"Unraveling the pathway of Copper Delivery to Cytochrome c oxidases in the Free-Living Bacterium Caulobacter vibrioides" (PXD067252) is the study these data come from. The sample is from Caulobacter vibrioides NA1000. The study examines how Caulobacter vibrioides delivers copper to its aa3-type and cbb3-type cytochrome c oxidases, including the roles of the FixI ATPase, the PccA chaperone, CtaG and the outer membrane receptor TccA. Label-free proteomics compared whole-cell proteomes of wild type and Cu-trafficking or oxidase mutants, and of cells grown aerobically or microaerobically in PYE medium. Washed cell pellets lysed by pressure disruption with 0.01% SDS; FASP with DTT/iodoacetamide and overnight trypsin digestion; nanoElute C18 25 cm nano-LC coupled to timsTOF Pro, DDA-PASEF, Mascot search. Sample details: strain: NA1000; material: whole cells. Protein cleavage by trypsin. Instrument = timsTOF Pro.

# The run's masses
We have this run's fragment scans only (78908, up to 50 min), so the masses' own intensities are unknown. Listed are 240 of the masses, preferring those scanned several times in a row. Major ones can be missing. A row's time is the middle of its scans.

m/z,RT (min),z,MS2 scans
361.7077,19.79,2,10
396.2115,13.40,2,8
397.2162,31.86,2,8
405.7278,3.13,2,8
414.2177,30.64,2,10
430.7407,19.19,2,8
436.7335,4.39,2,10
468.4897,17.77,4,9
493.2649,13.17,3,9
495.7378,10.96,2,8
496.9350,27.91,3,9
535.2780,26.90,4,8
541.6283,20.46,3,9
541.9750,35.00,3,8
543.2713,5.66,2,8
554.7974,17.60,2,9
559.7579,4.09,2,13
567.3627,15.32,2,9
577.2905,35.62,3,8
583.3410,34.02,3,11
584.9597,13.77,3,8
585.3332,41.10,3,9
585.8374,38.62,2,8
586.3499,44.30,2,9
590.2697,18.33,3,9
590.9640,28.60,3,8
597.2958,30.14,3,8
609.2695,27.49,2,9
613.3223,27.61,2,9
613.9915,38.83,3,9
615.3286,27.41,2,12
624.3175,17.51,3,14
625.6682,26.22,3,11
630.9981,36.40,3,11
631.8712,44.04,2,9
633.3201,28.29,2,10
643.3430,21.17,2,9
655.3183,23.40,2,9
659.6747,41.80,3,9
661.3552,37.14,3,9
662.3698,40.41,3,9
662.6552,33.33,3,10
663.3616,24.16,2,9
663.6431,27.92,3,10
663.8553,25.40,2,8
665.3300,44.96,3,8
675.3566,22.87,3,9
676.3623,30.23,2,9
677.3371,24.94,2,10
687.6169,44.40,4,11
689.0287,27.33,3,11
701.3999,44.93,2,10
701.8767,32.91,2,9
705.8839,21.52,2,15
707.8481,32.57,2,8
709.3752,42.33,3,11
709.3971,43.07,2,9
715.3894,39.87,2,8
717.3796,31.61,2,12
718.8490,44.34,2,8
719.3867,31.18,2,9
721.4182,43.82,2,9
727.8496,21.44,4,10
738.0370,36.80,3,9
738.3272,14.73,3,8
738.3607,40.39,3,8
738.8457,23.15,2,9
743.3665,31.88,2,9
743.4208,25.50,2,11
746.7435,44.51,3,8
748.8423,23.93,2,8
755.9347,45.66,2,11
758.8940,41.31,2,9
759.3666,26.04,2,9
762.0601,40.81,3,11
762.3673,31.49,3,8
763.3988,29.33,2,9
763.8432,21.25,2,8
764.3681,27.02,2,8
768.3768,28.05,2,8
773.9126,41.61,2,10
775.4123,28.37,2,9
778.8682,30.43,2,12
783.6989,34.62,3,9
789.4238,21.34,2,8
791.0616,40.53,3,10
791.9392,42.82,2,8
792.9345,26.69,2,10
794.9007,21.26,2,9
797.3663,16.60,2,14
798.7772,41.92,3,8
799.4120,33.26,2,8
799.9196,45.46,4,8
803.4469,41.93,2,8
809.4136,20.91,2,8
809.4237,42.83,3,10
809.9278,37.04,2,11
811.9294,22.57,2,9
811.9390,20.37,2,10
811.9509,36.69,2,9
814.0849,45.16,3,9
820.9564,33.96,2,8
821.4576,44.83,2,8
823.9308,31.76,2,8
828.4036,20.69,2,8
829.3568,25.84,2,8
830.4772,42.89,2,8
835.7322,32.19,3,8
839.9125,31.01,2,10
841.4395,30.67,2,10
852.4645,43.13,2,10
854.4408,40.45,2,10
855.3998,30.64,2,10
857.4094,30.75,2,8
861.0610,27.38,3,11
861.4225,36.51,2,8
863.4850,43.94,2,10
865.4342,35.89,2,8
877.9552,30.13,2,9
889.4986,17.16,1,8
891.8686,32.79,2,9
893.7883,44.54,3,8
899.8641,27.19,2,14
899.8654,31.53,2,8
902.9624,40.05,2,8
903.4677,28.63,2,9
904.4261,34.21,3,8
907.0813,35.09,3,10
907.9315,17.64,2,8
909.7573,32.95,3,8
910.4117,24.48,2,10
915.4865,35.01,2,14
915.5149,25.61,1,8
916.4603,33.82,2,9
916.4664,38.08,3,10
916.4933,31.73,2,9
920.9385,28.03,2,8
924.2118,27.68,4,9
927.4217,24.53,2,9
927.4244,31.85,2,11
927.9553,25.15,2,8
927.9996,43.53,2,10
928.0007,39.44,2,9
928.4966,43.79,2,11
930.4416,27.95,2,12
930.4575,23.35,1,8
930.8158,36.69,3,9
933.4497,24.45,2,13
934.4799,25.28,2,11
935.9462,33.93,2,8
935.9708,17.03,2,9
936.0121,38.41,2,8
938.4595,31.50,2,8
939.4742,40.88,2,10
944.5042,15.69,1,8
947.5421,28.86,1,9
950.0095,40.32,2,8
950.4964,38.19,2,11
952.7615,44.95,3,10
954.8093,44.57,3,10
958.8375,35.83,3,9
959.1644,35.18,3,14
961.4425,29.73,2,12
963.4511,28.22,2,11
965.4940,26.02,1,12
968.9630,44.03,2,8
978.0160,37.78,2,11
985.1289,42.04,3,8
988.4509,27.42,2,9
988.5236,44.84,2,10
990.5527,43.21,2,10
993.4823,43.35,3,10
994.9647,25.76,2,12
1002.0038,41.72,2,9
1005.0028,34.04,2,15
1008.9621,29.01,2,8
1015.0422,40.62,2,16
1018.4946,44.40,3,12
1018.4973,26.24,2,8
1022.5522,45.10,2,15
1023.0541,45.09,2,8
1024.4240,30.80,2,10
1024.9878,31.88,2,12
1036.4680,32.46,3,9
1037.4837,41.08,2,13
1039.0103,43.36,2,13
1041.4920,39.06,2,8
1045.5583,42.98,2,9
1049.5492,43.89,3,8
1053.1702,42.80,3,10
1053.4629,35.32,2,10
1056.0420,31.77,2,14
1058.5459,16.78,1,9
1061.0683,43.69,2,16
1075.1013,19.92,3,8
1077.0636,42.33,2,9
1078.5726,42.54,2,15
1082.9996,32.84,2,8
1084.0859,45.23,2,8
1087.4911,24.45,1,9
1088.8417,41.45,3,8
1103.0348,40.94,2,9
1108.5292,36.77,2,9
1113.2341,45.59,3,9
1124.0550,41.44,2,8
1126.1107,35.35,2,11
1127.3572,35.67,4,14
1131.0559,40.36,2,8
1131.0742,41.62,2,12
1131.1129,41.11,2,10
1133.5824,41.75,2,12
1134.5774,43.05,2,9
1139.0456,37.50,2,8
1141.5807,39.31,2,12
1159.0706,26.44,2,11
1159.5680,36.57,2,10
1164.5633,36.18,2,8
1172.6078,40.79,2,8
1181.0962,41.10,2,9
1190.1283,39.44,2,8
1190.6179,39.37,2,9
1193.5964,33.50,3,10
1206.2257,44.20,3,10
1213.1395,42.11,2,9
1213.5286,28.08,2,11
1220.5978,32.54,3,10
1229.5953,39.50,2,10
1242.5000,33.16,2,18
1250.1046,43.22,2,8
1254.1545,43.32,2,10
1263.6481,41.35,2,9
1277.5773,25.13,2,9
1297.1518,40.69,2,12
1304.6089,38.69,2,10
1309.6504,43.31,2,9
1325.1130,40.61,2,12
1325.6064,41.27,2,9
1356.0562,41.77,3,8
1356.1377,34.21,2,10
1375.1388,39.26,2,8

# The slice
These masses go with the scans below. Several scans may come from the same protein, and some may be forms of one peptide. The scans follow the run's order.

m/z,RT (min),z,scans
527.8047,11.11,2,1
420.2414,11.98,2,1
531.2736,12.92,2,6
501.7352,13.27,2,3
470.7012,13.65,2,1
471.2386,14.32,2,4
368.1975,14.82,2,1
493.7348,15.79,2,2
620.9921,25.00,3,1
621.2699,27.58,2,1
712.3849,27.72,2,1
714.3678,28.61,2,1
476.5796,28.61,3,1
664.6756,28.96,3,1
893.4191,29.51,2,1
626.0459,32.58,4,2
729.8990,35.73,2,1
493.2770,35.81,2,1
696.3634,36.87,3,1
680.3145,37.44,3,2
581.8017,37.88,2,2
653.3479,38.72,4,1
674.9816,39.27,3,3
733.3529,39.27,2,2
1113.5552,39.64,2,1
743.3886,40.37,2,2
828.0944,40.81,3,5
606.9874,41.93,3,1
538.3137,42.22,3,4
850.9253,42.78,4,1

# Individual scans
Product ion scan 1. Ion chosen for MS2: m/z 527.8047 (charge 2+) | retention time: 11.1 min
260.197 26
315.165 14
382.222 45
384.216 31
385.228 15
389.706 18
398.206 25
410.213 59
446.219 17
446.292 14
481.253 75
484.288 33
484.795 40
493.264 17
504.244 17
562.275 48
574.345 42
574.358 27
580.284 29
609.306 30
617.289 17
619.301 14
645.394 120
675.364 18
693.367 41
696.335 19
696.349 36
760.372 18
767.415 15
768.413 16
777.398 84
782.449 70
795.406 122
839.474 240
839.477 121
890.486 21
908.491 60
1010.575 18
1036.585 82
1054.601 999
Fragment assignments:
ion	m/z
y2 +IK	260.197
y4 +SV	446.292
y5 +Q	574.358
y6 +A	645.394
y7 +H	782.449
y8 +G	839.474
y9²⁺ +K	484.288
b4	410.213
b5 +A	481.253
b6 +Q	609.306
b7 +S	696.349
b8 +V	795.406
b8²⁺	398.206
b9 +I	908.491
b8-H2O	777.398
b9-H2O	890.486
a4	382.222
a8	767.415
precursor	1054.601
int QSV	315.165
Sequence: SKGHAQSVIK, probability 99%
Protein: Cell cycle transcriptional regulator CtrA (ctrA, B8H358)

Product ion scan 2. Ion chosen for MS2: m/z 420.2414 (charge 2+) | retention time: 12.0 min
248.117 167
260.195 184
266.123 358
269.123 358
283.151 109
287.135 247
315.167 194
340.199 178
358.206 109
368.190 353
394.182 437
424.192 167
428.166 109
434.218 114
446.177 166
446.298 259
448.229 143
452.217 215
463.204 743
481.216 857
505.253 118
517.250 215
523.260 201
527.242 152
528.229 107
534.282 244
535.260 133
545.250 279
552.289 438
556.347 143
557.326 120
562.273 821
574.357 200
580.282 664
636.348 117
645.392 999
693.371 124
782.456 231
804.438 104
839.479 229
Relative to scan 1, this peptide measures about 215.13 Da lighter. The peaks in common include scan 1's y2, y4, y5, y6 and y7. Moved by the same mass: that scan's b5 to 266.123 (b3 here), b6 to 394.182 (b4 here), b7 to 481.216 (b5 here), b8 to 580.282 (b6 here), b9 to 693.371 (b7 here).
Fragment assignments:
ion	m/z
y2 +IK	260.195
y4 +SV	446.298
y5 +Q	574.357
y6 +A	645.392
y7 +H	782.456
b3 +GHA	266.123
b4 +Q	394.182
b5 +S	481.216
b6 +V	580.282
b7 +I	693.371
y5-H2O	556.347
y5-NH3	557.326
b3-H2O	248.117
b5-H2O	463.204
b6-H2O	562.273
a6	552.289
precursor	839.479
int AQS-H2O	269.123
int AQS	287.135
int QSV	315.167
int HAQS	424.192
Sequence: GHAQSVIK, probability 99%
Protein: Cell cycle transcriptional regulator CtrA (ctrA, B8H358)

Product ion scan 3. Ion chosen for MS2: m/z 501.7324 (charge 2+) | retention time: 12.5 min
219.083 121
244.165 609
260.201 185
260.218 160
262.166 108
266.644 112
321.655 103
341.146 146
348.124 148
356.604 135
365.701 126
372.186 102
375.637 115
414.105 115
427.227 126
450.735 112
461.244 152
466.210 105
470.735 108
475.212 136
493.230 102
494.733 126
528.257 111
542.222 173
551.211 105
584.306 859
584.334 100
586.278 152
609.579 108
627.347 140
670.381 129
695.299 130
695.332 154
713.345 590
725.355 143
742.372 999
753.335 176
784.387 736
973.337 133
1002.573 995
Fragment assignments:
ion	m/z
y2 +PK	244.165
y5 +PQD	584.306
y6 +E	713.345
y7 +A	784.387
y8²⁺ +M[Oxidation]	466.210
b2 +AM[Oxidation]	219.083
y6-H2O	695.332
b7-CH4SO	695.299
int PQD	341.146
int M[Oxidation]AE	348.124
Sequence: AM[Oxidation]AEPQDPK, probability 99%
Protein: Acetyl-coenzyme A carboxylase carboxyl transferase subunit beta (accD, B8H660)

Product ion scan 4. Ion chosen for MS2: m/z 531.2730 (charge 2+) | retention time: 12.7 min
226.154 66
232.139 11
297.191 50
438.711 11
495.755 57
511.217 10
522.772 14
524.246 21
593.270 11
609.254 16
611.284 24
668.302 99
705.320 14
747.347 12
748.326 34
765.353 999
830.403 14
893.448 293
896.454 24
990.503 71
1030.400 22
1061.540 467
Fragment assignments:
ion	m/z
y2 +GR	232.139
y4 +YE	524.246
y5 +S	611.284
y6 +G	668.302
y7 +P	765.353
y8 +K	893.448
y9 +P	990.503
y9²⁺	495.755
b3 +APK	297.191
b8	830.403
y5-H2O	593.270
y7-H2O	747.347
y7-NH3	748.326
y8-NH3²⁺	438.711
precursor	1061.540
int PK	226.154
Sequence: APKPGSYEGR, probability 99%
Protein: NADH-quinone oxidoreductase chain E (nuoE, A0A0H3C808)

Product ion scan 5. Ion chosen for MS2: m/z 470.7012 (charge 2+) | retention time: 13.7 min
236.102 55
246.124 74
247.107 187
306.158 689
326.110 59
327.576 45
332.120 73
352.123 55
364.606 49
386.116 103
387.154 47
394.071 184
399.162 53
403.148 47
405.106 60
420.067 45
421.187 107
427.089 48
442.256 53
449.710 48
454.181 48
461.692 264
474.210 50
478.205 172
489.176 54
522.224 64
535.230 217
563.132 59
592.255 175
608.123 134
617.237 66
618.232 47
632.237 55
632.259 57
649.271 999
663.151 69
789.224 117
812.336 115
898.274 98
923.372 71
Fragment assignments:
ion	m/z
y2 +MR	306.158
y3 +D	421.187
y4 +G	478.205
y5 +G	535.230
y6 +G	592.255
y7 +G	649.271
y8 +Y	812.336
y7-NH3	632.237
b3-NH3	332.120
b7-H2O	617.237
precursor-H2O²⁺	461.692
Sequence: QYGGGGDMR, probability 99%
Protein: UDP-N-acetylglucosamine 4,6-dehydratase/UDP-D-quinovosamine 4-dehydrogenase (CCNA_03316, A0A0H3CEK5)

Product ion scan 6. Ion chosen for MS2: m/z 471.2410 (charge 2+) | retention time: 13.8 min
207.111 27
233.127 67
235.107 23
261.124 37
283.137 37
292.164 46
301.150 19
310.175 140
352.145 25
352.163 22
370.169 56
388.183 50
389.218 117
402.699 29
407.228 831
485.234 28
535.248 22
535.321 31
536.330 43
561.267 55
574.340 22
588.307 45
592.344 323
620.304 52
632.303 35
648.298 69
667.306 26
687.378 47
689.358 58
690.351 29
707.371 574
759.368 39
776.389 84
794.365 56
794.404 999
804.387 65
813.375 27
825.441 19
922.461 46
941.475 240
Fragment assignments:
ion	m/z
y2 +YK	310.175
y3 +P	407.228
y4 +K	535.321
y5 +G	592.344
y6 +D	707.371
y7 +S	794.404
b2 +FS	235.107
b5 +DGK	535.248
b6 +P	632.303
y2-H2O	292.164
y3-H2O	389.218
y6-H2O	689.358
y7-H2O	776.389
a2	207.111
precursor	941.475
int PY-CO	233.127
int PY	261.124
int DGK	301.150
int SDGK	388.183
Sequence: FSDGKPYK, probability 99%
Protein: Acetyl-coenzyme A carboxylase carboxyl transferase subunit beta (accD, B8H660)

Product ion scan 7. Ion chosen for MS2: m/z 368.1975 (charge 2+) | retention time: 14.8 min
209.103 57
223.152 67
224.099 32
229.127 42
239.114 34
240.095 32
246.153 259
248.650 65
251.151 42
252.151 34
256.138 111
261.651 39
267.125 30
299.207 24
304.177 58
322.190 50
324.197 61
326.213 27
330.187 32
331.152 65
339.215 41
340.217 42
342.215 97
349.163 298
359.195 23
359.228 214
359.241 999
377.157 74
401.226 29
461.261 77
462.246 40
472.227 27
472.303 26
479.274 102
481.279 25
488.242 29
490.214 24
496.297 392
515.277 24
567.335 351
Fragment assignments: no assignments
Sequence: no confident match

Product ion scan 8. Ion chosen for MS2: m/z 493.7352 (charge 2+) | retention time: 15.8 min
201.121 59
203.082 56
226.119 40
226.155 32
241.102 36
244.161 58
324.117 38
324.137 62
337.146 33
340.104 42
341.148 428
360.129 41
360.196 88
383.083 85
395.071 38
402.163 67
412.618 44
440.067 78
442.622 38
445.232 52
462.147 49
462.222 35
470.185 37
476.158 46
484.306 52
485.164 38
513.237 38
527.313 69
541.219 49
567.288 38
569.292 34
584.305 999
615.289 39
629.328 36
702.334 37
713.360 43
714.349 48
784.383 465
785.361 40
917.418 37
Compared with scan 3, this peptide measures about 15.99 Da lighter. Recurring here: scan 3's y2, y5, y6 and y7. Moved by the same mass: scan 3's b2 to 203.082.
Fragment assignments:
ion	m/z
y2 +PK	244.161
y5 +PQD	584.305
y6 +E	713.360
y7 +A	784.383
b2 +AM	203.082
y2-H2O	226.155
y5-NH3	567.288
int PQ	226.119
int PQD	341.148
int EPQD	470.185
Sequence: AMAEPQDPK, probability 99%
Protein: Acetyl-coenzyme A carboxylase carboxyl transferase subunit beta (accD, B8H660)

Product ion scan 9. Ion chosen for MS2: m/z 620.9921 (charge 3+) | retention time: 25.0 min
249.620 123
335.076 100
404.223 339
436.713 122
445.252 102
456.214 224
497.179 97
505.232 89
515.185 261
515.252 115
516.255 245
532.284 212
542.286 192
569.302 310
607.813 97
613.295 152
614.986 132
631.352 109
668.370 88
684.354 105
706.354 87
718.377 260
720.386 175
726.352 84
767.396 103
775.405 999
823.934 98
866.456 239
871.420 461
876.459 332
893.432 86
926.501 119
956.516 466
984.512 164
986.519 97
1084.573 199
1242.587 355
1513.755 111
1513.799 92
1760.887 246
Fragment assignments: no assignments
Sequence: none found

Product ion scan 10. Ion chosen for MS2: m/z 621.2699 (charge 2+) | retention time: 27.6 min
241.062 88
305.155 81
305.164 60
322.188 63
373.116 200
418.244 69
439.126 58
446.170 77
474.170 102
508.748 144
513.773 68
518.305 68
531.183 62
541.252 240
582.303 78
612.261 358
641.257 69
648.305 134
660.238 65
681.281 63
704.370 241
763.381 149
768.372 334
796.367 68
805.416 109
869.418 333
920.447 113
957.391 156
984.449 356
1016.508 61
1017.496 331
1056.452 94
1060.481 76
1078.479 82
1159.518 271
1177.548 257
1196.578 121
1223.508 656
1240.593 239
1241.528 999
Fragment assignments:
ion	m/z
y2 +FR	322.188
y4 +M[Oxidation]I	582.303
y6 +GE	768.372
y7 +T	869.418
y8 +D	984.449
y9²⁺ +P	541.252
b3 +C[Carbamidomethyl]PD	373.116
b4 +T	474.170
b5 +G	531.183
b6 +E	660.238
y2-NH3	305.164
y3-NH3	418.244
y4-CH4SO	518.305
y6-CH4SO	704.370
y7-CH4SO	805.416
y8-CH4SO	920.447
y9-CH4SO	1017.496
a4	446.170
precursor-H2O²⁺	612.261
precursor	1241.528
Sequence: C[Carbamidomethyl]PDTGEM[Oxidation]IFR, probability 99%
Protein: Acetyl-coenzyme A carboxylase carboxyl transferase subunit beta (accD, B8H660)

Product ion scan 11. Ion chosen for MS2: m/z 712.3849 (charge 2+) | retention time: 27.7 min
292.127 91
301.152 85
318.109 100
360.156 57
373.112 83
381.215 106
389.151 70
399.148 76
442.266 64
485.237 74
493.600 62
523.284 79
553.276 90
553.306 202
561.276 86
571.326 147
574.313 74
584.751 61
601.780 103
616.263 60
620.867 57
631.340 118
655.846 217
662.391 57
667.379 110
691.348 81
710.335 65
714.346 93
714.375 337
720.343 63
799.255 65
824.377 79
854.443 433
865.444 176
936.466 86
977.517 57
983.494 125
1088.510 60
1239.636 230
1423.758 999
Fragment assignments:
ion	m/z
y3 +FSK	381.215
y8	854.443
y11 +KEQ	1239.636
y12²⁺ +A	655.846
b4	442.266
b6 +QP	667.379
b5-NH3	553.306
precursor	1423.758
Sequence: LAKEQPASFAFSK, probability 99%
Protein: NADH-quinone oxidoreductase chain E (nuoE, A0A0H3C808)

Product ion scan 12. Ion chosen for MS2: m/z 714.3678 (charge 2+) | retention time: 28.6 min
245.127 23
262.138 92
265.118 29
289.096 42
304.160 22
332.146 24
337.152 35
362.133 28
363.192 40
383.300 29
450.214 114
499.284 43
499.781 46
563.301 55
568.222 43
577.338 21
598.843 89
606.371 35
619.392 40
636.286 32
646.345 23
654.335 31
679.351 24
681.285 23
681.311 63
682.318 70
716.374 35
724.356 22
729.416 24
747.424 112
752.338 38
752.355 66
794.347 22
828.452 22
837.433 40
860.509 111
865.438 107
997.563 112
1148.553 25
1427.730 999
Fragment assignments:
ion	m/z
y2 +DK	262.138
y3 +T	363.192
y4 +S	450.214
y5 +I	563.301
y7 +AL	747.424
y8 +L	860.509
y9 +H	997.563
y9²⁺	499.284
y12²⁺ +GAA	598.843
b3 +AC[Carbamidomethyl]G	289.096
b6 +AAH	568.222
b7 +L	681.311
b8 +A	752.355
b9 +L	865.438
y7-H2O	729.416
a8	724.356
a9	837.433
precursor	1427.730
y9²⁺ 13C	499.781
Sequence: AC[Carbamidomethyl]GAAHLALISTDK, probability 99%
Protein: UDP-N-acetylglucosamine 4,6-dehydratase/UDP-D-quinovosamine 4-dehydrogenase (CCNA_03316, A0A0H3CEK5)

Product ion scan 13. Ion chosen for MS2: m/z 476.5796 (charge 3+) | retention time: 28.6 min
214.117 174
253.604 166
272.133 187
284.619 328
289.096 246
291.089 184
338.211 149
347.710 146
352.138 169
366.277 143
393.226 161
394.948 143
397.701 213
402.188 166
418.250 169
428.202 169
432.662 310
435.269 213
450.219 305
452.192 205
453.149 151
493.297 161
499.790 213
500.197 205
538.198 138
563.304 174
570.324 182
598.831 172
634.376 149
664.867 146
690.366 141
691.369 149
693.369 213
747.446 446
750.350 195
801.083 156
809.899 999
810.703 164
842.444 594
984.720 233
Same neutral mass as scan 12, in a different charge state and at about the same time. Shared peaks include scan 12's b3, y4, y5 and y12²⁺.
Fragment assignments:
ion	m/z
y4	450.219
y5 +I	563.304
y11²⁺	570.324
y12²⁺ +G	598.831
b3 +AC[Carbamidomethyl]G	289.096
b6²⁺ +AAH	284.619
Sequence: AC[Carbamidomethyl]GAAHLALISTDK, probability 90%
Protein: UDP-N-acetylglucosamine 4,6-dehydratase/UDP-D-quinovosamine 4-dehydrogenase (CCNA_03316, A0A0H3CEK5)

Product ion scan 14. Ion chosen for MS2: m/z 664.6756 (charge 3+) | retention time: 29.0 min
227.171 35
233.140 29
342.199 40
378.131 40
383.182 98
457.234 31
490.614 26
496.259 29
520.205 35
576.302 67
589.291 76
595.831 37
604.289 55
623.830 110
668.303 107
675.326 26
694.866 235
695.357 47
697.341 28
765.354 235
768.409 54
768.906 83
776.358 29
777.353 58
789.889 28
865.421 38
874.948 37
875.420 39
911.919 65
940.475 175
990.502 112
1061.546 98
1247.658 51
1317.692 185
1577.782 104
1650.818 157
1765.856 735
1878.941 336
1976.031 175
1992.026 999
Relative to scan 4, the neutral mass is about 930.47 Da heavier. The peaks in common include that scan's y6, y7 and y9.
Fragment assignments:
ion	m/z
y6	668.303
y7 +P	765.354
y7²⁺	383.182
y9 +PK	990.502
y10 +A	1061.546
y12²⁺ +GK	623.830
y13 +A	1317.692
y14²⁺ +A	694.866
y15²⁺ +F	768.409
y16 +D	1650.818
y17 +D	1765.856
y17³⁺	589.291
y18 +L	1878.941
b3 +ILD	342.199
b4 +D	457.234
b5 +F	604.289
b6 +A	675.326
y8-H2O	875.420
a5	576.302
precursor	1992.026
int DDF	378.131
y15²⁺ 13C	768.906
Sequence: ILDDFAAGKAPKPGSYEGR, probability 99%
Protein: NADH-quinone oxidoreductase chain E (nuoE, A0A0H3C808)

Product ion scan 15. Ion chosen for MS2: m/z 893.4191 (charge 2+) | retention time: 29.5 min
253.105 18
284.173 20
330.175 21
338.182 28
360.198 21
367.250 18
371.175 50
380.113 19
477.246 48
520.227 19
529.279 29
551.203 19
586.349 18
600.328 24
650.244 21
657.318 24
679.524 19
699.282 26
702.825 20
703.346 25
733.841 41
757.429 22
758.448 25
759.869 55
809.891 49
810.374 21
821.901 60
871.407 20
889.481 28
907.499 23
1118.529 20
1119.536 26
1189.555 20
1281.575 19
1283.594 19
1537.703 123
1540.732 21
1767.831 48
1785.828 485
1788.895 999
Fragment assignments:
ion	m/z
y2 +HK	284.173
y6	757.429
y10	1281.575
y13²⁺ +GGA	733.841
y14 +A	1537.703
precursor	1785.828
Sequence: TFAGGADDYMTKPFHK, probability 90%
Protein: Cell cycle transcriptional regulator CtrA (ctrA, B8H358)

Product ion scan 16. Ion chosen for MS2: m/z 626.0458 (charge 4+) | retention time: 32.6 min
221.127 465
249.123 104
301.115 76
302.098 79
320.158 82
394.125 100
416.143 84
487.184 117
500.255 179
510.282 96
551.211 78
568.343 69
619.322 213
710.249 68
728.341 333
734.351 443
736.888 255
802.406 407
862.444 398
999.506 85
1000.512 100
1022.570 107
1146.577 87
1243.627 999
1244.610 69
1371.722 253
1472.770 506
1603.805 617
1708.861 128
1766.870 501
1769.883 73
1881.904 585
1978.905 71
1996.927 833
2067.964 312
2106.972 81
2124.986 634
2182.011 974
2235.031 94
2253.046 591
Against scan 15, this peptide measures about 715.33 Da heavier. Shifted by that mass: that scan's y2 to 999.506 (y8 here), y6 to 1472.770 (y12 here), y10 to 1996.927 (y16 here), y14 to 2253.046 (y20 here).
Fragment assignments:
ion	m/z
y5	619.322
y6 +D	734.351
y7 +K	862.444
y8 +H	999.506
y8²⁺	500.255
y9 +F	1146.577
y10 +P	1243.627
y11 +K	1371.722
y12 +T	1472.770
y12²⁺	736.888
y13 +M	1603.805
y13²⁺	802.406
y14 +Y	1766.870
y15 +D	1881.904
y16 +D	1996.927
y17 +A	2067.964
y18 +G	2124.986
y19 +G	2182.011
y20 +A	2253.046
b2 +TF	249.123
b3 +A	320.158
y16-H2O	1978.905
y18-H2O	2106.972
y20-H2O	2235.031
a2	221.127
int GGAD	301.115
int ADD	302.098
int DDY	394.125
int KPFH	510.282
y8 13C	1000.512
Sequence: TFAGGADDYMTKPFHKDEMIAR, probability 99%
Protein: Cell cycle transcriptional regulator CtrA (ctrA, B8H358)

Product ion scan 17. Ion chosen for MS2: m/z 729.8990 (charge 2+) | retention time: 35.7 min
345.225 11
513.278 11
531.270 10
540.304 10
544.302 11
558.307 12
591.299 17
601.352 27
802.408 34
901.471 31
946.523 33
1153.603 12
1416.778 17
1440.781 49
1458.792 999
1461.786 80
Fragment assignments:
ion	m/z
y3 +VAR	345.225
y7	802.408
y8 +V	901.471
b5	558.307
b5-H2O	540.304
Sequence: LTETLVDVNEVAR, probability 90%
Protein: UDP-N-acetylglucosamine 4,6-dehydratase/UDP-D-quinovosamine 4-dehydrogenase (CCNA_03316, A0A0H3CEK5)

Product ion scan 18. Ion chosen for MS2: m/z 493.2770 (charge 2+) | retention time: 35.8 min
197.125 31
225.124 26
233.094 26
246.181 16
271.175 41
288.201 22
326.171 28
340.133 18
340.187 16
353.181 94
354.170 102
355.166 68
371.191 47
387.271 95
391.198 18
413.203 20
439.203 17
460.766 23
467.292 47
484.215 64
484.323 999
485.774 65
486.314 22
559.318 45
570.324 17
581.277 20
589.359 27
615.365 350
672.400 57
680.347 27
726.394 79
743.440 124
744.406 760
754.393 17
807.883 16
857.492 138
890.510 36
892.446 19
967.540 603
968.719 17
Fragment assignments:
ion	m/z
y2 +IR	288.201
y3 +V	387.271
y4 +P	484.323
y5 +M	615.365
y6 +E	744.406
y7 +L	857.492
b3 +QLE	371.191
y2-NH3	271.175
y4-NH3	467.292
y6-H2O	726.394
b2-NH3	225.124
b3-H2O	353.181
b5-H2O	581.277
b6-H2O	680.347
Sequence: QLEMPVIR, probability 99%
Protein: NADH-quinone oxidoreductase chain E (nuoE, A0A0H3C808)

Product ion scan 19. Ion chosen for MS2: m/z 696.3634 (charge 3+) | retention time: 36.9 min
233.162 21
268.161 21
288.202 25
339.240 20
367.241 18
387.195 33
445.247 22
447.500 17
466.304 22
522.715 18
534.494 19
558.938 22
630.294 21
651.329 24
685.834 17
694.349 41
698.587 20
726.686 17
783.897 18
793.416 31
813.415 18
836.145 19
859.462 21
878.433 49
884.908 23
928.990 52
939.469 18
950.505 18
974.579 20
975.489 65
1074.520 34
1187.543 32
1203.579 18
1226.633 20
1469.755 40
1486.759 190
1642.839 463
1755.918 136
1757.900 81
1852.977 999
Fragment assignments:
ion	m/z
y2 +LR	288.202
y8	975.489
y10 +LD	1203.579
y12²⁺ +SP	694.349
y13 +V	1486.759
y14²⁺ +V	793.416
y15 +G	1642.839
y16 +I	1755.918
y17 +P	1852.977
b4	445.247
y12-NH3²⁺	685.834
y15-NH3²⁺	813.415
int PIGVV	466.304
Sequence: YAPIGVVSPLDRETGDELR, probability 99%
Protein: UDP-N-acetylglucosamine 4,6-dehydratase/UDP-D-quinovosamine 4-dehydrogenase (CCNA_03316, A0A0H3CEK5)

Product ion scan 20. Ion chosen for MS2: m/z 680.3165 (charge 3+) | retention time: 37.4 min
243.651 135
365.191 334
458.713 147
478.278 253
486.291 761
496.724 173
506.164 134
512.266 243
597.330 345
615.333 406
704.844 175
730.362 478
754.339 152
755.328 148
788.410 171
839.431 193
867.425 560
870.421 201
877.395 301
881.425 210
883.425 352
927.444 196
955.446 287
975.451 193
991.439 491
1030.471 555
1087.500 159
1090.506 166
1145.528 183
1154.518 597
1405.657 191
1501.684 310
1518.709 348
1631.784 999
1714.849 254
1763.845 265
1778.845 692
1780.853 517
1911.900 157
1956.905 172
Fragment assignments:
ion	m/z
y4	486.291
y4²⁺	243.651
y5 +E	615.333
y6 +D	730.362
y7 +M[Oxidation]	877.395
y9 +GG	991.439
y10 +Y	1154.518
y13 +NHL	1518.709
y14 +L	1631.784
y15 +F	1778.845
y16²⁺ +M	955.446
y5-H2O	597.330
y8-CH4SO	870.421
y8-H2O²⁺	458.713
y9-CH4SO	927.444
y10-CH4SO	1090.506
y13-NH3	1501.684
y15-CH4SO	1714.849
y15-NH3²⁺	881.425
b6-H2O	754.339
b6-NH3	755.328
b7-H2O	867.425
b8-H2O	1030.471
b9-H2O	1087.500
b10-NH3	1145.528
int LNH	365.191
int LNHL	478.278
int FLNH	512.266
Sequence: EMFLNHLYGGM[Oxidation]DEPELK, probability 99%
Protein: Cell cycle transcriptional regulator CtrA (ctrA, B8H358)

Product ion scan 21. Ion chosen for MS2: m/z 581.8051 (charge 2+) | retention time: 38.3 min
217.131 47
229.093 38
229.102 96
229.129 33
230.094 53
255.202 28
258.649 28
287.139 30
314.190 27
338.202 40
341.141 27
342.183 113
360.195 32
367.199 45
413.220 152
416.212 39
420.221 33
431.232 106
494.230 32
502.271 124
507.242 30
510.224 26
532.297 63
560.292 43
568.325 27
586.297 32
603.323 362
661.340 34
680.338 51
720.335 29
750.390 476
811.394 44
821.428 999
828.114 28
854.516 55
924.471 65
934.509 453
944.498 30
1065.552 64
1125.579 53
Fragment assignments:
ion	m/z
y4	360.195
y5 +A	431.232
y6 +A	502.271
y7 +T	603.323
y8 +F	750.390
y9 +A	821.428
y10 +I	934.509
y11 +M	1065.552
b2 +PM	229.102
b3 +I	342.183
b4 +A	413.220
b5 +F	560.292
b6 +T	661.340
y2-NH3	229.129
y7-NH3	586.297
a3	314.190
a5	532.297
Sequence: PMIAFTAAGGAR, probability 99%
Protein: Acetyl-coenzyme A carboxylase carboxyl transferase subunit beta (accD, B8H660)

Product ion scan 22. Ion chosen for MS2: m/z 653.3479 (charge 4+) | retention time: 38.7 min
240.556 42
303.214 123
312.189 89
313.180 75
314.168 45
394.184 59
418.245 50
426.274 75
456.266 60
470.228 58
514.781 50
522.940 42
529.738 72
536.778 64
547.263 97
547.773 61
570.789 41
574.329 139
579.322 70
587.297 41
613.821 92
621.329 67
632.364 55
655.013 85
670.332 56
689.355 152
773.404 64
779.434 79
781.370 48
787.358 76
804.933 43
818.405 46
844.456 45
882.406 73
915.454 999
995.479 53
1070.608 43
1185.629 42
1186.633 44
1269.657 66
Fragment assignments:
ion	m/z
y2 +RK	303.214
y3 +D	418.245
y5 +GV	574.329
y6 +D	689.355
y7 +E	818.405
y8 +P	915.454
y11²⁺ +PTL	613.821
b4	426.274
b8²⁺	514.781
int PTL	312.189
Sequence: AQLIWRPYQLDPTLPEDGVDRK, probability 90%
Protein: FrnE protein (CCNA_01919, A0A0H3C932)

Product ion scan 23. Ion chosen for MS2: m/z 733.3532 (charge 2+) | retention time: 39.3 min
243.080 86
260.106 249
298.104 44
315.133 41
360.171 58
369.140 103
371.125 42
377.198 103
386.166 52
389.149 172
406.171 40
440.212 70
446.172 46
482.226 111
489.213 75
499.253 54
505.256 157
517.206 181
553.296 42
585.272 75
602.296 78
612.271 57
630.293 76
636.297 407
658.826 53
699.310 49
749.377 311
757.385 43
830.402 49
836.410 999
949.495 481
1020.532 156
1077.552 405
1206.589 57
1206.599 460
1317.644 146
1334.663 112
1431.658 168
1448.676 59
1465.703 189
Fragment assignments:
ion	m/z
y3 +MAR	377.198
y4 +Q	505.256
y5 +M	636.297
y6 +L	749.377
y7 +S	836.410
y8 +L	949.495
y9 +A	1020.532
y10 +G	1077.552
y11 +E	1206.599
y12 +Q	1334.663
b2 +MQ	260.106
b3 +E	389.149
b4 +G	446.172
b5 +A	517.206
b6 +L	630.293
b8 +SL	830.402
y3-NH3	360.171
y12-NH3	1317.644
y12-H2O²⁺	658.826
b2-NH3	243.080
b7-H2O	699.310
a5	489.213
a6	602.296
precursor	1465.703
int QEG	315.133
int QEGA	386.166
Sequence: MQEGALSLMQMAR, probability 99%
Protein: Acetyl-coenzyme A carboxylase carboxyl transferase subunit beta (accD, B8H660)

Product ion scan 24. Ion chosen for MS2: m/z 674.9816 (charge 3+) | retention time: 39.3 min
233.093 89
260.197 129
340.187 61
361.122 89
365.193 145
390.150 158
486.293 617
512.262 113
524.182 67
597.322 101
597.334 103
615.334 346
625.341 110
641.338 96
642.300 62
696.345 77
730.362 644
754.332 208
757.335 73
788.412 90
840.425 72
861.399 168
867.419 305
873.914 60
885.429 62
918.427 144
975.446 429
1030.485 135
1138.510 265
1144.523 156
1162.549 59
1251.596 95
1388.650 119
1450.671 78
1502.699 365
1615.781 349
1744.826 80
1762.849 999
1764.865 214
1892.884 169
Against scan 20, this peptide measures about 16.00 Da lighter. Shared peaks include scan 20's y4, y5 and y6. Moved by the same mass: scan 20's y7 to 861.399, y9 to 975.446, y10 to 1138.510, y13 to 1502.699, y14 to 1615.781.
Fragment assignments:
ion	m/z
y2 +LK	260.197
y4 +PE	486.293
y5 +E	615.334
y6 +D	730.362
y7 +M	861.399
y8 +G	918.427
y9 +G	975.446
y10 +Y	1138.510
y11 +L	1251.596
y12 +H	1388.650
y13 +N	1502.699
y14 +L	1615.781
y15 +F	1762.849
b7	885.429
y5-H2O	597.322
y15-H2O	1744.826
b3-H2O	390.150
b6-H2O	754.332
b7-H2O	867.419
b8-H2O	1030.485
b10-H2O	1144.523
a2	233.093
int PEL	340.187
int LNH	365.193
int FLNH	512.262
Sequence: EMFLNHLYGGMDEPELK, probability 99%
Protein: Cell cycle transcriptional regulator CtrA (ctrA, B8H358)

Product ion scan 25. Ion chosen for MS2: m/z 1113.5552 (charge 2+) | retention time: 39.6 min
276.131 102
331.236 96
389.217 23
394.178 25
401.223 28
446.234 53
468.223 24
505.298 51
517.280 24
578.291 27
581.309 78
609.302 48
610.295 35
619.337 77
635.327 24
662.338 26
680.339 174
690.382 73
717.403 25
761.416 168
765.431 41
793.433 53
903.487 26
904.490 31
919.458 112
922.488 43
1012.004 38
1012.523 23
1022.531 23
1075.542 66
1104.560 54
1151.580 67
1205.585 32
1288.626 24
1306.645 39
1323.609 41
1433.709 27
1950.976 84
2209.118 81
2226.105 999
Fragment assignments:
ion	m/z
y3 +LAK	331.236
y5 +SS	505.298
y6 +N	619.337
y7 +A	690.382
y8 +A	761.416
y10 +AA	903.487
y12 +GD	1075.542
y15 +QTE	1433.709
y19²⁺	919.458
y20 +I	1950.976
b3 +GFA	276.131
b4 +I	389.217
b5 +G	446.234
b6 +Y	609.302
b7 +A	680.339
b8 +L	793.433
b10 +QT	1022.531
b11 +E	1151.580
b13 +GD	1323.609
y14-NH3	1288.626
b7-H2O	662.338
a6	581.309
a8	765.431
precursor-H2O²⁺	1104.560
precursor	2226.105
Sequence: GFAIGYALQTEGDAAAANSSLAK, probability 99%
Protein: Peptidase, M16 family (CCNA_03699, A0A0H3CC94)

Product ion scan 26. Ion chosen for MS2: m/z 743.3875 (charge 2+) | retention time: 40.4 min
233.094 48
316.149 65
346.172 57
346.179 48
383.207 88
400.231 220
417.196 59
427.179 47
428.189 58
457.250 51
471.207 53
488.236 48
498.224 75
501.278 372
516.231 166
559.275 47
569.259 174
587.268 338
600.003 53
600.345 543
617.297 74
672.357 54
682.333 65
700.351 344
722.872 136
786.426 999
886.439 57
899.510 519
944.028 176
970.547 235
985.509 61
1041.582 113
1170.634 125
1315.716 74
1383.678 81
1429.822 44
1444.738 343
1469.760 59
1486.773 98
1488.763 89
Fragment assignments:
ion	m/z
y4	400.231
y5 +T	501.278
y6 +V	600.345
y7 +W	786.426
y8 +L	899.510
y9 +A	970.547
y10 +A	1041.582
y11 +E	1170.634
b3 +SDL	316.149
b5 +EA	516.231
b6 +A	587.268
b7 +L	700.351
b8 +W	886.439
y4-NH3	383.207
b4-H2O	427.179
b5-H2O	498.224
b6-H2O	569.259
a5	488.236
a6	559.275
a7	672.357
Sequence: SDLEAALWVTPAGR, probability 99%
Protein: Acetyl-coenzyme A carboxylase carboxyl transferase subunit beta (accD, B8H660)

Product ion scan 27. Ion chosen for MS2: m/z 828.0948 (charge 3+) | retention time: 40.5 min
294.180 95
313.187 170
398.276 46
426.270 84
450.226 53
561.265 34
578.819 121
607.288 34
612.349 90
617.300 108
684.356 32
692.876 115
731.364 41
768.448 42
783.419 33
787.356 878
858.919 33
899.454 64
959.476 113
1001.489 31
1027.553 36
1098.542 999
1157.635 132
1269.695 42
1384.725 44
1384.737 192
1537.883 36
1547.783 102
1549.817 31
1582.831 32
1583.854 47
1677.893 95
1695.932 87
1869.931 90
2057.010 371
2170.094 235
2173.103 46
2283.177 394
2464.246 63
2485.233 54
Against scan 22, the neutral mass is about 128.10 Da lighter. The peaks in common include that scan's b4. Moved by the same mass: that scan's y6 to 561.265 (y5 here), y8 to 787.356 (y7 here).
Fragment assignments:
ion	m/z
y5	561.265
y7 +PE	787.356
y9 +TL	1001.489
y10 +P	1098.542
y11²⁺ +D	607.288
y17	2057.010
y18 +I	2170.094
y19 +L	2283.177
b3 +AQL	313.187
b4 +I	426.270
b5 +W	612.349
b6 +R	768.448
b9²⁺ +PYQ	578.819
b11 +LD	1384.737
b11²⁺	692.876
b13 +PT	1582.831
b14 +L	1695.932
b11-NH3²⁺	684.356
a4	398.276
Sequence: AQLIWRPYQLDPTLPEDGVDR, probability 99%
Protein: FrnE protein (CCNA_01919, A0A0H3C932)

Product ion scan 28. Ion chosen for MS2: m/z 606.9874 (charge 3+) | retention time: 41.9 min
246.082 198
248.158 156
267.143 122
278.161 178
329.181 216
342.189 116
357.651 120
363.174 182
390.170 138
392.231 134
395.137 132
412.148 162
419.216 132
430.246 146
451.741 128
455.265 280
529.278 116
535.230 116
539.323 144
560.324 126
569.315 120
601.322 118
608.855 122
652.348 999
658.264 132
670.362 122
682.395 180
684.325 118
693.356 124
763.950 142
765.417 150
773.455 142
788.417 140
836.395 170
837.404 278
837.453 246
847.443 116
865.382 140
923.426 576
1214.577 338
Fragment assignments:
ion	m/z
y2 +TK	248.158
y8	836.395
y9 +S	923.426
b3 +INT	329.181
b5 +PI	539.323
b6 +M	670.362
b6-H2O	652.348
precursor-NH3³⁺	601.322
int PIMI	455.265
Sequence: INTPIMILSGSSEIDTK, probability 90%
Protein: Cell cycle transcriptional regulator CtrA (ctrA, B8H358)

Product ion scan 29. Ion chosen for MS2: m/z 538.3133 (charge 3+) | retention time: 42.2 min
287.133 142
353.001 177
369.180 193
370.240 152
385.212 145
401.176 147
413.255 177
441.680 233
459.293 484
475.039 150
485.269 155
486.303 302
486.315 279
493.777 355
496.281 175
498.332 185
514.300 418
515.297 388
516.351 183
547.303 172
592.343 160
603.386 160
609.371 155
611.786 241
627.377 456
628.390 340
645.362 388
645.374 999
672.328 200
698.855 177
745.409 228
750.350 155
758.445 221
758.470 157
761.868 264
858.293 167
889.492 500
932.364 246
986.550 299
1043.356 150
Fragment assignments:
ion	m/z
y4	459.293
y5 +W	645.374
y6 +L	758.445
y7 +M	889.492
y8 +P	986.550
y8²⁺	493.777
b5	514.300
b6 +I	627.377
y8-NH3²⁺	485.269
b5-H2O	496.281
b6-H2O	609.371
a5	486.303
int QSA	287.133
int LWL	413.255
Sequence: KQSAVIPMLWLAQK, probability 90%
Protein: NADH-quinone oxidoreductase chain E (nuoE, A0A0H3C808)

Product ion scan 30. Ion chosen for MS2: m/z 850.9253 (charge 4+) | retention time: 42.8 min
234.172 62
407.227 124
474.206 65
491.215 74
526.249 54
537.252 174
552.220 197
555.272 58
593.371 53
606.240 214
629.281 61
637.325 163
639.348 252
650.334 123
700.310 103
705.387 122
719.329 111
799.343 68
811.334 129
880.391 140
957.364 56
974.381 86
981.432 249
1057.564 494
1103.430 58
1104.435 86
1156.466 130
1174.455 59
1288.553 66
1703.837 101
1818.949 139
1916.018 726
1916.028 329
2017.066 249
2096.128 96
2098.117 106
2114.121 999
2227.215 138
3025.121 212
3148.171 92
Fragment assignments:
ion	m/z
y3 +PYK	407.227
y16	1818.949
y17 +P	1916.018
y17³⁺	639.348
y18 +T	2017.066
y19 +P	2114.121
y19²⁺	1057.564
y19³⁺	705.387
y20 +L	2227.215
b7	811.334
b8 +Y	974.381
b9 +E	1103.430
b10 +A	1174.455
y19-H2O	2096.128
b8-NH3	957.364
b10-H2O	1156.466
int PPVVED	637.325
Sequence: FTFDDGQYEALPTPPVVEDPLKFSDGKPYK, probability 90%
Protein: Acetyl-coenzyme A carboxylase carboxyl transferase subunit beta (accD, B8H660)
Apparently also in the isolation window: FLDDDLTDDIMC[Carbamidomethyl]VK/2 at m/z 850.38, with b4 491.215, y4 537.252, b5 606.240, y5 650.334, b6 719.329, y7 880.391

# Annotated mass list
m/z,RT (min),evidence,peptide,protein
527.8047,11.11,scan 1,SKGHAQSVIK,ctrA
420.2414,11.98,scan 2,GHAQSVIK,ctrA
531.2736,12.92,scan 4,APKPGSYEGR,nuoE
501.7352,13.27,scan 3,AM[Oxidation]AEPQDPK,accD
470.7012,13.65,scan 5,QYGGGGDMR,"UDP-N-acetylglucosamine 4,6-dehydratase/UDP-D-quinovosamine 4-dehydrogenase (A0A0H3CEK5)"
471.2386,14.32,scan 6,FSDGKPYK,accD
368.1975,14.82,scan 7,unknown,-
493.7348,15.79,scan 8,AMAEPQDPK,accD
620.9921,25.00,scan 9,unknown,-
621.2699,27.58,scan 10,C[Carbamidomethyl]PDTGEM[Oxidation]IFR,accD
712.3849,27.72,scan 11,LAKEQPASFAFSK,nuoE
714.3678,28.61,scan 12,AC[Carbamidomethyl]GAAHLALISTDK,"UDP-N-acetylglucosamine 4,6-dehydratase/UDP-D-quinovosamine 4-dehydrogenase (A0A0H3CEK5)"
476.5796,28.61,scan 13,AC[Carbamidomethyl]GAAHLALISTDK,"UDP-N-acetylglucosamine 4,6-dehydratase/UDP-D-quinovosamine 4-dehydrogenase (A0A0H3CEK5)"
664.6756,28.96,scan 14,ILDDFAAGKAPKPGSYEGR,nuoE
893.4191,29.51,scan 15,TFAGGADDYMTKPFHK,ctrA
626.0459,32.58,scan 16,TFAGGADDYMTKPFHKDEMIAR,ctrA
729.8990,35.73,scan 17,LTETLVDVNEVAR,"UDP-N-acetylglucosamine 4,6-dehydratase/UDP-D-quinovosamine 4-dehydrogenase (A0A0H3CEK5)"
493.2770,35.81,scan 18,QLEMPVIR,nuoE
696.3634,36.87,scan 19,YAPIGVVSPLDRETGDELR,"UDP-N-acetylglucosamine 4,6-dehydratase/UDP-D-quinovosamine 4-dehydrogenase (A0A0H3CEK5)"
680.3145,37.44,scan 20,EMFLNHLYGGM[Oxidation]DEPELK,ctrA
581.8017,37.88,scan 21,PMIAFTAAGGAR,accD
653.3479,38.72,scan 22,AQLIWRPYQLDPTLPEDGVDRK,FrnE protein (A0A0H3C932)
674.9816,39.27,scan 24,EMFLNHLYGGMDEPELK,ctrA
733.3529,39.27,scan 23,MQEGALSLMQMAR,accD
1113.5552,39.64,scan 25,GFAIGYALQTEGDAAAANSSLAK,"Peptidase, M16 family (A0A0H3CC94)"
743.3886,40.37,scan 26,SDLEAALWVTPAGR,accD
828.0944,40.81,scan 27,AQLIWRPYQLDPTLPEDGVDR,FrnE protein (A0A0H3C932)
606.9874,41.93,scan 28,INTPIMILSGSSEIDTK,ctrA
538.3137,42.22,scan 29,KQSAVIPMLWLAQK,nuoE
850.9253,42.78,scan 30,FTFDDGQYEALPTPPVVEDPLKFSDGKPYK,accD

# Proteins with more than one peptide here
- Scans 1, 2, 15, 16, 20, 24 and 28: 6 peptides of Cell cycle transcriptional regulator CtrA (ctrA, B8H358). These scans cover residues 71-87, 90-111, 119-128 and 172-188 of its 231 residues.
- Scans 3, 6, 8, 10, 21, 23, 26 and 30: 7 peptides of Acetyl-coenzyme A carboxylase carboxyl transferase subunit beta (accD, B8H660). These scans cover residues 2-10, 49-72, 84-113 and 176-200 of its 307 residues.
- Scans 4, 11, 14, 18 and 29: 5 peptides of NADH-quinone oxidoreductase chain E (nuoE, A0A0H3C808). These scans cover residues 6-18, 36-49, 65-72 and 165-183 of its 228 residues.
- Scans 5, 12, 13, 17 and 19: 4 peptides of UDP-N-acetylglucosamine 4,6-dehydratase/UDP-D-quinovosamine 4-dehydrogenase (CCNA_03316, A0A0H3CEK5). These scans cover residues 167-185, 399-412, 433-441 and 552-564 of its 627 residues.
- Scans 22 and 27: 2 peptides of FrnE protein (CCNA_01919, A0A0H3C932). These scans cover residues 39-60 of its 214 residues.